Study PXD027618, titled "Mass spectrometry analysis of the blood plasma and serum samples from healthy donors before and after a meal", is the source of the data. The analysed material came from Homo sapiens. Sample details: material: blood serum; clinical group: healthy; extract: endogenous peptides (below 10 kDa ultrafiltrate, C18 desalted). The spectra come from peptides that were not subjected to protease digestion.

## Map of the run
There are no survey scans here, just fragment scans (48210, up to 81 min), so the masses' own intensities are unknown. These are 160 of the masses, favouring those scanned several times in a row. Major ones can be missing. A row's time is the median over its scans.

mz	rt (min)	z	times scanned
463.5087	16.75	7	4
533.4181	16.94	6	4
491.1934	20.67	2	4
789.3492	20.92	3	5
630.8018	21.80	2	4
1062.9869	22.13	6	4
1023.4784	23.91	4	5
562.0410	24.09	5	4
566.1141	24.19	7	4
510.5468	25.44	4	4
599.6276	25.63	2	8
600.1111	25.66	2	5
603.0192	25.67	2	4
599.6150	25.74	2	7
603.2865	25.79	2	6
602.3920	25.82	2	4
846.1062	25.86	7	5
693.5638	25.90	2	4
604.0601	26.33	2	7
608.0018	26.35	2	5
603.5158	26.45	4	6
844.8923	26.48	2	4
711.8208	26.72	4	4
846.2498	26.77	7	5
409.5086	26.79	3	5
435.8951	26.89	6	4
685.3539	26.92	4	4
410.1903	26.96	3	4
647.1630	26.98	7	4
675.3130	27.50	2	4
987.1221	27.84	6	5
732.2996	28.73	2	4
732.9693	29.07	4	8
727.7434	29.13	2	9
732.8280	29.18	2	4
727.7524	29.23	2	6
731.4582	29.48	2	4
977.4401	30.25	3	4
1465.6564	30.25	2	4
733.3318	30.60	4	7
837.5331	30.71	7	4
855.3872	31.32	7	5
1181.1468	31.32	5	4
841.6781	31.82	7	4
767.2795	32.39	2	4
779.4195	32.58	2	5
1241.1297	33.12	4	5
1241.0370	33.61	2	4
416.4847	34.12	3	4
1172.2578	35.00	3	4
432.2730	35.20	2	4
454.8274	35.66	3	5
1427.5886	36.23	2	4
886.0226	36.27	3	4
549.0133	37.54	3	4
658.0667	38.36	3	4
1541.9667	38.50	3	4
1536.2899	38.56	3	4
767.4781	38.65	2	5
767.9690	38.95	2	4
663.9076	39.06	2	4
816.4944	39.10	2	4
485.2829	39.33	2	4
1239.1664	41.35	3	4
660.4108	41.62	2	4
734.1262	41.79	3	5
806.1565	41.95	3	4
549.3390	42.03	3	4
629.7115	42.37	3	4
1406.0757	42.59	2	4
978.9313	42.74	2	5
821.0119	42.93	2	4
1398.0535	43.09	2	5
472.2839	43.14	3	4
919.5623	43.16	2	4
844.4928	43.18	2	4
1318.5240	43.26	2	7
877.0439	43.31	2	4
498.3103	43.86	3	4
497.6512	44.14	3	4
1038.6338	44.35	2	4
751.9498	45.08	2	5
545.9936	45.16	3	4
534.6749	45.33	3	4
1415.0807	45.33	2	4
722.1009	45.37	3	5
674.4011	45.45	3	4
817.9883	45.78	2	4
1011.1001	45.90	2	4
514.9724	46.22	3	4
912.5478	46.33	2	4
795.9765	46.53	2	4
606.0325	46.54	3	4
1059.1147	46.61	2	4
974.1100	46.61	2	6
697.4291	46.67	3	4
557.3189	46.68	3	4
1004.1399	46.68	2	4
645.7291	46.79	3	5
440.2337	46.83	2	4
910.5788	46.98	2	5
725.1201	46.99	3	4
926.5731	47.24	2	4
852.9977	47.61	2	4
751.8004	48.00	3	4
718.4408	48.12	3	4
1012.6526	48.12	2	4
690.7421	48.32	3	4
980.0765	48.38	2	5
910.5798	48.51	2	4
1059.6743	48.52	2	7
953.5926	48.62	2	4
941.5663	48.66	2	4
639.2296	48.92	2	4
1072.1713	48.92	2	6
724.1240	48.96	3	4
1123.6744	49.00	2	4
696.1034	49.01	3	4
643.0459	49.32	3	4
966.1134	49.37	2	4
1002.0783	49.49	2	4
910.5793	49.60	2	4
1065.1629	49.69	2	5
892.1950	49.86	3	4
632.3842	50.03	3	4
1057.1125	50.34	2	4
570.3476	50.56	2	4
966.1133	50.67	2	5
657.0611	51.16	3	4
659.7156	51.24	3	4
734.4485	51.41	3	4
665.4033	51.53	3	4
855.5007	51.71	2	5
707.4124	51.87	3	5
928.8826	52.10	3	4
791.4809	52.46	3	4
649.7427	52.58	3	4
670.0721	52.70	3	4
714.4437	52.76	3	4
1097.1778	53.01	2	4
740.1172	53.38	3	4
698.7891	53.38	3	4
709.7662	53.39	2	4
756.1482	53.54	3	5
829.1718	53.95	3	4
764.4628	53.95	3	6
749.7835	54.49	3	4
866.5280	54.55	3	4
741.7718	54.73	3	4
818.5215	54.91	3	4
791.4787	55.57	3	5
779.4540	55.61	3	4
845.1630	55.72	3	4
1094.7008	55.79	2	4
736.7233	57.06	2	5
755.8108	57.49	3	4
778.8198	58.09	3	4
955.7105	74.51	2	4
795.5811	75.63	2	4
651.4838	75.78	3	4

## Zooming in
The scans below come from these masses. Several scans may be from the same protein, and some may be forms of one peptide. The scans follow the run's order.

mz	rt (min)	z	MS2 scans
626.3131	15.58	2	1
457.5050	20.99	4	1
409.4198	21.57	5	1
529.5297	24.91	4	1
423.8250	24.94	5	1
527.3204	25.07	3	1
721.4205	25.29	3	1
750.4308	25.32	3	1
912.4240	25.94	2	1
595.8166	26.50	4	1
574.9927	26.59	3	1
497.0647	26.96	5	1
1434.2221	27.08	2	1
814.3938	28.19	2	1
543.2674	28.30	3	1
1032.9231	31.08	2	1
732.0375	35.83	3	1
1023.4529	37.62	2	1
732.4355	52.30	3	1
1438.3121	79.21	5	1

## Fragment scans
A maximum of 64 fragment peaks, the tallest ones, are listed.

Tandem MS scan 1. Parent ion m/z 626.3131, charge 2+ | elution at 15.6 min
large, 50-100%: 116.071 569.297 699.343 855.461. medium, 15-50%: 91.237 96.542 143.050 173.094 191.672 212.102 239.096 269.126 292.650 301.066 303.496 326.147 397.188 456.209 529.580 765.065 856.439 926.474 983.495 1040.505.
Fragment annotation: 116.071 y1 | 173.094 y2 | 699.343 y9 | 926.474 y12 | 983.495 y13 | 1040.505 y14 | 569.297 y15^2 | 212.102 b3 | 269.126 b4 | 326.147 b5 | 397.188 b6
Best hit: GGPGGAGVARGGAGGGP [99%]

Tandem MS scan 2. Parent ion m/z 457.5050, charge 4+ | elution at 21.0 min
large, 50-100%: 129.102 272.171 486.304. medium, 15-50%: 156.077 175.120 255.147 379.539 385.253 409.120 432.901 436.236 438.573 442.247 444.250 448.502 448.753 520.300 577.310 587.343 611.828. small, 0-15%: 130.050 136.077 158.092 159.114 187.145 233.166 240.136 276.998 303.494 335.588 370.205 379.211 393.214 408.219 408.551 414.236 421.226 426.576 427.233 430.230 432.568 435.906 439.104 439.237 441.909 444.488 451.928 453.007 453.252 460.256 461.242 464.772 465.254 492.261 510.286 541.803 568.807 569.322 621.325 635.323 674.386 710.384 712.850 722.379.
Fragment annotation: 175.120 y1 | 272.171 y2 | 385.253 y3 | 486.304 y4 | 587.343 y5 | 674.386 y6 | 520.300 b8^2 | 577.310 b9^2 | 158.092 y1-NH3 | 255.147 y2-NH3 | 568.807 b9-NH3^2 | 611.828 b10-H2O^2 | 159.114 a2 | 453.007 parent-H2O^4 | 453.252 parent-NH3^4
Best hit: SVRRPWEKNSTTLPR [99%]

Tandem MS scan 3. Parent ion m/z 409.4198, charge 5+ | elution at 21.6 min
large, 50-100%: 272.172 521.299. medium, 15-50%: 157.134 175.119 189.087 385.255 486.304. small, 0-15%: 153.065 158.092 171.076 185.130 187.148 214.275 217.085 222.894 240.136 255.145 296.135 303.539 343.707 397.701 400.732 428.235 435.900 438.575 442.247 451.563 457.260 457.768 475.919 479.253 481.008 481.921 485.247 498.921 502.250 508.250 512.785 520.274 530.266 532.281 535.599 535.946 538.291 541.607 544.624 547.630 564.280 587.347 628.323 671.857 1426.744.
Compared with scan 2, the neutral mass is about 216.07 Da heavier. The peaks in common include that scan's y1, y2, y3, y4 and y5. Shifted by that mass, divided by the ion's charge: that scan's b8^2 to 628.323 (b10^2 here).
Fragment annotation: 175.119 y1 | 272.172 y2 | 385.255 y3 | 486.304 y4 | 587.347 y5 | 547.630 y13^3 | 217.085 b2 | 564.280 b9^2 | 628.323 b10^2 | 158.092 y1-NH3 | 255.145 y2-NH3 | 189.087 a2
Best hit: SESVRRPWEKNSTTLPR [99%]

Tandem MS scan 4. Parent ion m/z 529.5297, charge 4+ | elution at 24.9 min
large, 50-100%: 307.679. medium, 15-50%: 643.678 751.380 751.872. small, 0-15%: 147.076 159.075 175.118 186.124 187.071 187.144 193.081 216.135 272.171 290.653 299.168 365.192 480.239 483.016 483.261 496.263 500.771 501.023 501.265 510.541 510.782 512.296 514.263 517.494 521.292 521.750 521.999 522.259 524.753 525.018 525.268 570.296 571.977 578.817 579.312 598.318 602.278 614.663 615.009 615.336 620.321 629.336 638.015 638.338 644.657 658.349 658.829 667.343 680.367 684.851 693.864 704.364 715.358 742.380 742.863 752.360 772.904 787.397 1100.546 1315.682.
Fragment annotation: 175.118 y1 | 272.171 y2 | 307.679 y4^2 | 365.192 y5^2 | 480.239 y7^2 | 602.278 y9^2 | 715.358 y11^2 | 571.977 y13^3 | 614.663 y14^3 | 643.678 y15^3 | 500.771 y16^4 | 187.071 b2 | 578.817 b10^2 | 629.336 b11^2 | 693.864 b12^2 | 751.380 b13^2 | 299.168 y4-NH3^2 | 512.296 b9-H2O^2 | 570.296 b10-NH3^2 | 684.851 b12-H2O^2 | 742.380 b13-H2O^2 | 742.863 b13-NH3^2 | 159.075 a2 | 525.018 parent-H2O^4 | 525.268 parent-NH3^4 | 216.135 int SK | 501.023 y16^4 isotope
Best hit: DASKKRLIEDTEDWRPR [99%]

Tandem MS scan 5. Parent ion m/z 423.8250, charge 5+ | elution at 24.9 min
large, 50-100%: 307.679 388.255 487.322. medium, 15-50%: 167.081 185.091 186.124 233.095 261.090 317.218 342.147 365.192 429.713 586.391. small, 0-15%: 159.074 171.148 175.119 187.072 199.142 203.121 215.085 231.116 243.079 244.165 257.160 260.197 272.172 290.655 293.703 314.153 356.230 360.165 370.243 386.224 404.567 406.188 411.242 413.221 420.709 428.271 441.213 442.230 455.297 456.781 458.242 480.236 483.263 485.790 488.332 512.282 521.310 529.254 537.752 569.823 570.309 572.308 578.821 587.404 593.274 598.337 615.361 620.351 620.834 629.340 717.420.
The same neutral mass as scan 4, at another charge and at about the same time. The peaks in common include scan 4's b2, b10^2, b11^2, y1, y2, y4^2, y5^2 and y7^2.
Fragment annotation: 175.119 y1 | 272.172 y2 | 428.271 y3 | 307.679 y4^2 | 365.192 y5^2 | 429.713 y6^2 | 480.236 y7^2 | 537.752 y8^2 | 187.072 b2 | 456.781 b8^2 | 521.310 b9^2 | 578.821 b10^2 | 629.340 b11^2 | 411.242 y3-NH3 | 420.709 y6-H2O^2 | 593.274 y9-H2O^2 | 512.282 b5-H2O | 570.309 b10-NH3^2 | 620.834 b11-NH3^2 | 159.074 a2
Best hit: DASKKRLIEDTEDWRPR [99%]

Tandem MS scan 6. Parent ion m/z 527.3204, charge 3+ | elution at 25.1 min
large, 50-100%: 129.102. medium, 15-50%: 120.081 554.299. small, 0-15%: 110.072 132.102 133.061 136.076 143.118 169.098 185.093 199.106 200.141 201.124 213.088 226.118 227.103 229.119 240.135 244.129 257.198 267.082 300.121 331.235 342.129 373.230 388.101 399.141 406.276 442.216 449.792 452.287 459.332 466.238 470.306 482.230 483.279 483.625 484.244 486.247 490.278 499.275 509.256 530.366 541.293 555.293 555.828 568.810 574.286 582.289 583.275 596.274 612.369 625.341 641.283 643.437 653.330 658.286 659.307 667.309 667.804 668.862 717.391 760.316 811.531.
Fragment annotation: 132.102 y1 | 331.235 y3 | 459.332 y4 | 530.366 y5 | 643.437 y6 | 811.531 y8 | 406.276 y8^2 | 449.792 y9^2 | 555.828 y11^2 | 612.369 y12^2 | 229.119 b2 | 470.306 b4 | 452.287 b4-H2O | 201.124 a2
Best hit: VEKLPDSPALAKKAL [99%]

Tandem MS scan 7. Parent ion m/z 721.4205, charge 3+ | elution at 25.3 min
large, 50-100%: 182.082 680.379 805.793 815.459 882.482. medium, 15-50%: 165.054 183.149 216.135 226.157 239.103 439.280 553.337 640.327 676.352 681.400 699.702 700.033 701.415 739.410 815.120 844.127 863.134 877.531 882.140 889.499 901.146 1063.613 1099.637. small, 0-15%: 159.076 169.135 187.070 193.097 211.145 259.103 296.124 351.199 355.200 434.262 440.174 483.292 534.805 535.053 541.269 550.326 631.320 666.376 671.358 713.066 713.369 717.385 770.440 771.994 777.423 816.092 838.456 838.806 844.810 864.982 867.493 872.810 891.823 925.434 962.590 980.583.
Fragment annotation: 434.262 y4 | 701.415 y7 | 889.499 y9 | 1099.637 y11 | 550.326 y11^2 | 187.070 b2 | 541.269 b5 | 640.327 b6 | 739.410 b7 | 867.493 b8 | 1063.613 b10 | 815.459 b16^2 | 864.982 b17^2 | 770.440 y8-H2O | 159.076 a2 | 355.200 int EPK | 483.292 int PAVSK | 553.337 int PKEVV
Best hit: GEPKEVVKPVPITSPAVSKVT [99%]

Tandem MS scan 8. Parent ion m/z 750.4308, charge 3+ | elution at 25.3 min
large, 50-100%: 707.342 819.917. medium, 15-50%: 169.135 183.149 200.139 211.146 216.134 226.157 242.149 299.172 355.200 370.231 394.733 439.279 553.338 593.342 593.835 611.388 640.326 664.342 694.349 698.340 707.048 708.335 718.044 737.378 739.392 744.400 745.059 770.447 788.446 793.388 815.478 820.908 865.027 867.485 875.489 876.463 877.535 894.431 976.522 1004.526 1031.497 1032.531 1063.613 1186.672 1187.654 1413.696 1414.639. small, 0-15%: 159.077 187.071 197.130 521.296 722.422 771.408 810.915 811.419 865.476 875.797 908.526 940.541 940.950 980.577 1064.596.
Compared with scan 7, the neutral mass is about 87.03 Da heavier. The peaks in common include scan 7's b2, b6, b7, b8, b10 and b16^2. Shifted by that mass, divided by the ion's charge: scan 7's y4 to 521.296 (y5 here), y7 to 788.446 (y8 here), y9 to 976.522 (y10 here), y11 to 1186.672 (y12 here), y11^2 to 593.835 (y12^2 here).
Fragment annotation: 521.296 y5 | 788.446 y8 | 394.733 y8^2 | 875.489 y9 | 976.522 y10 | 1186.672 y12 | 593.835 y12^2 | 187.071 b2 | 640.326 b6 | 739.392 b7 | 867.485 b8 | 1063.613 b10 | 815.478 b16^2 | 908.526 b18^2 | 770.447 y8-H2O | 722.422 b14-H2O^2 | 159.077 a2
Best hit: GEPKEVVKPVPITSPAVSKVTS [99%]

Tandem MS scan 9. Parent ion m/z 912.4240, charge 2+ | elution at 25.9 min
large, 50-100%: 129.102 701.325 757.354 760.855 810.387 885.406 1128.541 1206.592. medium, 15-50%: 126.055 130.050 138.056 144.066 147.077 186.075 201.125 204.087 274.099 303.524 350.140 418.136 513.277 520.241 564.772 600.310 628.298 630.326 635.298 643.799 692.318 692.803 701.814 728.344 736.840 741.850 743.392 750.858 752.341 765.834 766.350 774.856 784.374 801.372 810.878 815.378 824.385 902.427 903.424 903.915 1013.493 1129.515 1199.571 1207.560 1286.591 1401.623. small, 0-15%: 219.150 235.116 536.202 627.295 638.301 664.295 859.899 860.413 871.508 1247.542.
Fragment annotation: 513.277 b4 | 628.298 b5 | 757.354 b6 | 885.406 b7 | 1013.493 b8 | 1128.541 b9 | 564.772 b9^2 | 1199.571 b10 | 1286.591 b11 | 643.799 b11^2 | 1401.623 b12 | 701.325 b12^2 | 774.856 b13^2 | 824.385 b14^2 | 859.899 b15^2 | 520.241 y5-H2O | 635.298 b11-NH3^2 | 692.318 b12-H2O^2 | 692.803 b12-NH3^2 | 765.834 b13-H2O^2 | 766.350 b13-NH3^2 | 815.378 b14-H2O^2 | 201.125 a2 | 600.310 a5 | 903.424 parent-H2O^2 | 903.915 parent-NH3^2
Best hit: DLQRDEQKDASDFVAS [99%]

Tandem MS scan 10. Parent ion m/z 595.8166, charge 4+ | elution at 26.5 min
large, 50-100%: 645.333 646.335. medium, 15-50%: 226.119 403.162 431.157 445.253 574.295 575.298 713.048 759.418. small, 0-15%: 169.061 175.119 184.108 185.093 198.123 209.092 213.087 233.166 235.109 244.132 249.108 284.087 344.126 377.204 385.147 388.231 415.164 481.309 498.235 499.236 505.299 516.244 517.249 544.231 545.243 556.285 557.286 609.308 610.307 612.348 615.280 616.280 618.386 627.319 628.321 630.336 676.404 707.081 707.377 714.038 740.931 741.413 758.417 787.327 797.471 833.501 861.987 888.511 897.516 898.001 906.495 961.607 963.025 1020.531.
Fragment annotation: 249.108 y2 | 377.204 y3 | 505.299 y4 | 618.386 y5 | 833.501 y7 | 961.607 y8 | 481.309 y8^2 | 612.348 y10^2 | 676.404 y11^2 | 740.931 y12^2 | 797.471 y13^2 | 861.987 y14^2 | 897.516 y15^2 | 963.025 y16^2 | 1020.531 y17^2 | 713.048 y18^3 | 244.132 b2 | 787.327 b7 | 888.511 y15-H2O^2 | 226.119 b2-H2O
Best hit: DKPDMAEIEKFDKSKLKKTE [99%]

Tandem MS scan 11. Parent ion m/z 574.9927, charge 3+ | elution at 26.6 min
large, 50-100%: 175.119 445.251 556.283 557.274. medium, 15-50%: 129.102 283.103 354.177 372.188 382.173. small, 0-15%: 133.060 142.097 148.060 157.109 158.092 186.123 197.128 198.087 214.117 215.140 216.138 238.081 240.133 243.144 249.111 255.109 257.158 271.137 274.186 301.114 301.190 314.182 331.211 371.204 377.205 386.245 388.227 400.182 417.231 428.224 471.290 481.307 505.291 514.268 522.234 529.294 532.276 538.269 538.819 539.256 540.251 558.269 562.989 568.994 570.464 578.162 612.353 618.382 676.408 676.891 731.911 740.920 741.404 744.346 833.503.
Against scan 10, the neutral mass is about 657.28 Da lighter. Shared peaks include scan 10's y3, y4, y5, y7, y8^2, y10^2, y11^2 and y12^2.
Fragment annotation: 148.060 y1 | 249.111 y2 | 377.205 y3 | 505.291 y4 | 618.382 y5 | 833.503 y7 | 481.307 y8^2 | 538.819 y9^2 | 612.353 y10^2 | 676.408 y11^2 | 740.920 y12^2 | 731.911 y12-H2O^2 | 744.346 b6-H2O | 215.140 a2 | 568.994 parent-H2O^3
Best hit: EIEKFDKSKLKKTE [90%]

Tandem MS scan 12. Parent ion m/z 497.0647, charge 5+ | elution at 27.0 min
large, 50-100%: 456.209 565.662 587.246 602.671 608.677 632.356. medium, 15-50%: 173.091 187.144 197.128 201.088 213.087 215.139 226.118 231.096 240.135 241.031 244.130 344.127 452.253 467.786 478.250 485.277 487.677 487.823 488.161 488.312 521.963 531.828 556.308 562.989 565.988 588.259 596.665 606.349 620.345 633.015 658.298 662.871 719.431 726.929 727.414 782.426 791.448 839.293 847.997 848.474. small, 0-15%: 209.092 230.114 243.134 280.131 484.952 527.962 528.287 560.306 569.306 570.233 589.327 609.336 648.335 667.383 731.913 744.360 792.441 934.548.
Against scan 10, the neutral mass is about 101.05 Da heavier. Recurring here: that scan's b2. Moved by the same mass, divided by the ion's charge: scan 10's y3 to 478.250 (y4 here), y4 to 606.349 (y5 here), y5 to 719.431 (y6 here), y7 to 934.548 (y8 here), y8^2 to 531.828 (y9^2 here).
Fragment annotation: 478.250 y4 | 606.349 y5 | 719.431 y6 | 934.548 y8 | 467.786 y8^2 | 531.828 y9^2 | 662.871 y11^2 | 726.929 y12^2 | 484.952 y12^3 | 791.448 y13^2 | 527.962 y13^3 | 847.997 y14^2 | 565.662 y14^3 | 608.677 y15^3 | 632.356 y16^3 | 244.130 b2 | 456.209 b4 | 587.246 b5 | 658.298 b6 | 231.096 y2-H2O | 589.327 y5-NH3 | 782.426 y13-H2O^2 | 226.118 b2-H2O | 570.233 b5-NH3 | 173.091 int AE-CO | 201.088 int AE | 213.087 int PD | 215.139 int EI-CO | 243.134 int EI | 344.127 int PDM
Best hit: DKPDMAEIEKFDKSKLKKTET [99%]

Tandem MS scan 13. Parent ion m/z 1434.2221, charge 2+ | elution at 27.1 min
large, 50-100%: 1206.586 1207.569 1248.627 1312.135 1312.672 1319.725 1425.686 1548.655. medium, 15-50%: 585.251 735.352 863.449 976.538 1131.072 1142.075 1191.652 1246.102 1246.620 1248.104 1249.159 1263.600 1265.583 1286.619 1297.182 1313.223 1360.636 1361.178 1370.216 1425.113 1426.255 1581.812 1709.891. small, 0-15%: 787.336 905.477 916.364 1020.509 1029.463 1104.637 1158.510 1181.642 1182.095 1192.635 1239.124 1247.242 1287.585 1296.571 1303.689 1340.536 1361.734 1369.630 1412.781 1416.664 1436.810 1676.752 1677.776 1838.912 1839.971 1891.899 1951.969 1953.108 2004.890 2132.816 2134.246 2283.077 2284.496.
Fragment annotation: 735.352 y6 | 863.449 y7 | 976.538 y8 | 1104.637 y9 | 1191.652 y10 | 585.251 b5 | 787.336 b7 | 916.364 b8 | 1029.463 b9 | 1158.510 b10 | 1286.619 b11 | 1676.752 b14 | 1891.899 b16 | 1181.642 b20^2 | 1239.124 y21-H2O^2 | 1303.689 y22-NH3^2 | 1361.178 y23-NH3^2 | 1425.686 parent-NH3^2
Best hit: [+42.0106]-SDKPDMAEIEKFDKSKLKKTETQE [80%]; alternatively SDK[+42.0106]PDMAEIEKFDKSKLKKTETQE [20%]

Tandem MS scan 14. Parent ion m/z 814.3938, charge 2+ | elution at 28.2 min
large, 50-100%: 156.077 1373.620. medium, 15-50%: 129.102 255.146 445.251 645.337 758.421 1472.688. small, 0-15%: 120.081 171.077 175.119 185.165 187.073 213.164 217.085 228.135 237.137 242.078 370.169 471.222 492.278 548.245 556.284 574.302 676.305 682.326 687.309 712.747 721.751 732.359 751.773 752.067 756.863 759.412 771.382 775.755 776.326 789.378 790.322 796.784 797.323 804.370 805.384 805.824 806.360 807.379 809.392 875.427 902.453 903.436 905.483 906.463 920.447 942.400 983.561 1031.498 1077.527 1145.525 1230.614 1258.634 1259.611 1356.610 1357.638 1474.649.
Fragment annotation: 156.077 y1 | 255.146 y2 | 370.169 y3 | 548.245 b4 | 676.305 b5 | 804.370 b6 | 903.436 b7 | 1031.498 b8 | 1145.525 b9 | 1258.634 b10 | 1373.620 b11 | 1472.688 b12 | 237.137 y2-H2O | 1356.610 b11-NH3 | 805.384 parent-H2O^2 | 228.135 int QV | 471.222 int QNLD | 120.081 imm(F)
Best hit: DRFEQQVQNLDVH [99%]

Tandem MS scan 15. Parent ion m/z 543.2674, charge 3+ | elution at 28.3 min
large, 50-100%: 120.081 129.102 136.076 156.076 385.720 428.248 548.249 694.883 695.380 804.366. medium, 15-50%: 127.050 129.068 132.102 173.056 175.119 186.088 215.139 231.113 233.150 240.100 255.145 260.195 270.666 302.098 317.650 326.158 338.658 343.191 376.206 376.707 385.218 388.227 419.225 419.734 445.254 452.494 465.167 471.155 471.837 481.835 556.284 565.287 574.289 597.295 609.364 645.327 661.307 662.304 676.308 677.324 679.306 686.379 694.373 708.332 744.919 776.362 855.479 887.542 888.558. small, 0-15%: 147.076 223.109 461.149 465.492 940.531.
Same neutral mass as scan 14, in a different charge state and at about the same time. Recurring here: that scan's b4, b5, b6, y1 and y2.
Fragment annotation: 156.076 y1 | 255.145 y2 | 597.295 y5 | 548.249 b4 | 676.308 b5 | 338.658 b5^2 | 804.366 b6 | 708.332 y6-NH3 | 120.081 imm(F)
Best hit: DRFEQQVQNLDVH [99%]

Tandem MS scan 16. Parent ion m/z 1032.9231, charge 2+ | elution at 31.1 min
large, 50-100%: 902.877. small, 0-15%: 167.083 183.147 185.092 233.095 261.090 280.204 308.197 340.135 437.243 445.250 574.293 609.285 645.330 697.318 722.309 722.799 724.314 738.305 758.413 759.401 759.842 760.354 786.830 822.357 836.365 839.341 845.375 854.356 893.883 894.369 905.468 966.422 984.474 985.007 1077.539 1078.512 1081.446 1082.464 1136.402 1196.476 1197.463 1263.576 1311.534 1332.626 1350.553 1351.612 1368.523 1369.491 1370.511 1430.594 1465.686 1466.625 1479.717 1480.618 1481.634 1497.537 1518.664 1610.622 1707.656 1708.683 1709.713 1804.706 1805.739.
Fragment annotation: 966.422 y8 | 1081.446 y9 | 1196.476 y10 | 1368.523 y12 | 1497.537 y13 | 1610.622 y14 | 854.356 y15^2 | 902.877 y16^2 | 261.090 b2 | 697.318 b6 | 722.309 b13^2 | 893.883 y16-H2O^2 | 894.369 y16-NH3^2 | 340.135 b3-H2O | 233.095 a2 | 308.197 int PPL | 437.243 int PPLE | 609.285 int PPLEGD
Best hit: EMPPLEGDDDTSRMEEVD [99%]

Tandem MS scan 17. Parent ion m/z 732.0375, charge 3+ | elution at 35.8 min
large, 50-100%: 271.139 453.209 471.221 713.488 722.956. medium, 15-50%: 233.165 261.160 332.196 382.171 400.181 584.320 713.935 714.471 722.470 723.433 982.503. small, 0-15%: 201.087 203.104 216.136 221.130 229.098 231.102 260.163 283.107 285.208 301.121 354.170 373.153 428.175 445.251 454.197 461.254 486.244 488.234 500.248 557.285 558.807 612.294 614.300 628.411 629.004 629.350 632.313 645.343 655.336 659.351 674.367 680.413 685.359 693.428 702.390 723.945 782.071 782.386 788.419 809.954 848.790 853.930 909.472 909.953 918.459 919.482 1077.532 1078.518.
Fragment annotation: 260.163 y2 | 558.807 y9^2 | 853.930 y14^2 | 918.459 y15^2 | 982.503 y16^2 | 655.336 y16^3 | 231.102 b2 | 488.234 b4 | 1078.518 b9 | 782.386 b13^2 | 614.300 y5-NH3 | 909.472 y15-H2O^2 | 909.953 y15-NH3^2 | 203.104 a2
Best hit: TEKETLFNDSRNKIEELQ [90%]

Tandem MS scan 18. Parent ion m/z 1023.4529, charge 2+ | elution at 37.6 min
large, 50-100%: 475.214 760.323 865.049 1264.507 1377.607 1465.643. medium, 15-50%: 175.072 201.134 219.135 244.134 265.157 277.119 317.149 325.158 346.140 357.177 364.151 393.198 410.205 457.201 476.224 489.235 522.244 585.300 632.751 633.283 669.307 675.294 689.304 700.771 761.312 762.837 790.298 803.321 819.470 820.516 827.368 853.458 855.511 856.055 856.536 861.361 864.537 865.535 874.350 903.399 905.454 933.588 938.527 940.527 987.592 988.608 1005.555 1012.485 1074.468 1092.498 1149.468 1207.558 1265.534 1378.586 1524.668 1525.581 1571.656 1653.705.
Fragment annotation: 219.135 y2 | 393.198 y4 | 522.244 y5 | 669.307 y6 | 475.214 b5 | 760.323 b8 | 861.361 b9 | 1149.468 b13 | 1264.507 b14 | 632.751 b14^2 | 1377.607 b15 | 689.304 b15^2 | 1524.668 b16 | 762.837 b16^2 | 1653.705 b17 | 827.368 b17^2 | 457.201 b5-H2O | 1074.468 b12-H2O | 346.140 int FES-H2O | 364.151 int FES
Best hit: SGSKDPGMTGSSGDIFESSSL [90%]

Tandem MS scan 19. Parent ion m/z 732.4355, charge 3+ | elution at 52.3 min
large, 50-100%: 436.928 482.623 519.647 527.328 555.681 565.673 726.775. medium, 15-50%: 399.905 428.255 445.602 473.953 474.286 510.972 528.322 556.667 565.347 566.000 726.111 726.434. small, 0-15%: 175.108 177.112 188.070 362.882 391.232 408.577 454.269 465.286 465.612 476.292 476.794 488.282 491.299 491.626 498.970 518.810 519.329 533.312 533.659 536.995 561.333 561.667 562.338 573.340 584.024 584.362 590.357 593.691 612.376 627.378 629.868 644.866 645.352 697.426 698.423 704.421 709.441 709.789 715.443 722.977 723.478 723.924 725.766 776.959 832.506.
Fragment annotation: no assignments
Best hit: not identified

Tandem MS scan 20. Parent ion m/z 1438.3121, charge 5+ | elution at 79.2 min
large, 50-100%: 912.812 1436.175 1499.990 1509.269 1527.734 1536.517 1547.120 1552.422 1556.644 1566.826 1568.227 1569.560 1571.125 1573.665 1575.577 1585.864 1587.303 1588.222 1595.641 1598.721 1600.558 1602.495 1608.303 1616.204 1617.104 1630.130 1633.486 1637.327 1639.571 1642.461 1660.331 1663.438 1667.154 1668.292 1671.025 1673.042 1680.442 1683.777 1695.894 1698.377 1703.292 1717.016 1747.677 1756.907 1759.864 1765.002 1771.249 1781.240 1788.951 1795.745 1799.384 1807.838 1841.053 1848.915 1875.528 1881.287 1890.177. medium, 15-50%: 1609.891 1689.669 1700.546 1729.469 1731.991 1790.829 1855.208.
Fragment annotation: no assignments
Best hit: no confident match

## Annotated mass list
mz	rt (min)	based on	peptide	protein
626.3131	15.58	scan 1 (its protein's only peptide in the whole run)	GGPGGAGVARGGAGGGP	NRGN (rests on one peptide)
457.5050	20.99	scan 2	SVRRPWEKNSTTLPR	VASP
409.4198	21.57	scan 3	SESVRRPWEKNSTTLPR	VASP
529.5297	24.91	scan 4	DASKKRLIEDTEDWRPR	PDLIM5
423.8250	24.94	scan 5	DASKKRLIEDTEDWRPR	PDLIM5
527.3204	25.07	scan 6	VEKLPDSPALAKKAL	STIM1
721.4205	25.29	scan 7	GEPKEVVKPVPITSPAVSKVT	PDLIM5
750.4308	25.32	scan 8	GEPKEVVKPVPITSPAVSKVTS	PDLIM5
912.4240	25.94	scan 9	DLQRDEQKDASDFVAS	ARHGAP6
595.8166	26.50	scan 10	DKPDMAEIEKFDKSKLKKTE	TMSB4X
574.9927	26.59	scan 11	EIEKFDKSKLKKTE	TMSB4X (or a close relative)
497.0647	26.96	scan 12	DKPDMAEIEKFDKSKLKKTET	TMSB4X
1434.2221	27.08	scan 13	[+42.0106]-SDKPDMAEIEKFDKSKLKKTETQE (site uncertain)	TMSB4X
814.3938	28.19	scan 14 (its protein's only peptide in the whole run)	DRFEQQVQNLDVH	CHMP1A (rests on one peptide)
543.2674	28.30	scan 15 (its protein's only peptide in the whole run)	DRFEQQVQNLDVH	CHMP1A (rests on one peptide)
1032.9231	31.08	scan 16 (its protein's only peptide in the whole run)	EMPPLEGDDDTSRMEEVD	HSP90AA1 (rests on one peptide)
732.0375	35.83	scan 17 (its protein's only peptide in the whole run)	TEKETLFNDSRNKIEELQ	GRIPAP1 (rests on one peptide)
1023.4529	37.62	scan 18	SGSKDPGMTGSSGDIFESSSL	ARHGAP6
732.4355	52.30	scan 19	no label	-
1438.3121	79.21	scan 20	no label	-

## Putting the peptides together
- Scans 2 and 3: 2 peptides of Vasodilator-stimulated phosphoprotein (VASP, P50552). These scans cover residues 303-319 of its 380 residues.
- Scans 4, 5, 7 and 8: 3 peptides of PDZ and LIM domain protein 5 (PDLIM5, Q96HC4). These scans cover residues 98-119 and 258-274 of its 596 residues.
- Scans 9 and 18: 2 peptides of Rho GTPase-activating protein 6 (ARHGAP6, O43182). These scans cover residues 299-314 and 744-764 of its 974 residues.
- Scans 10, 11, 12 and 13: 4 peptides of Thymosin beta-4 (TMSB4X, P62328). These scans cover residues 2-25 of its 44 residues. 1 of the peptides could also come from a close relative.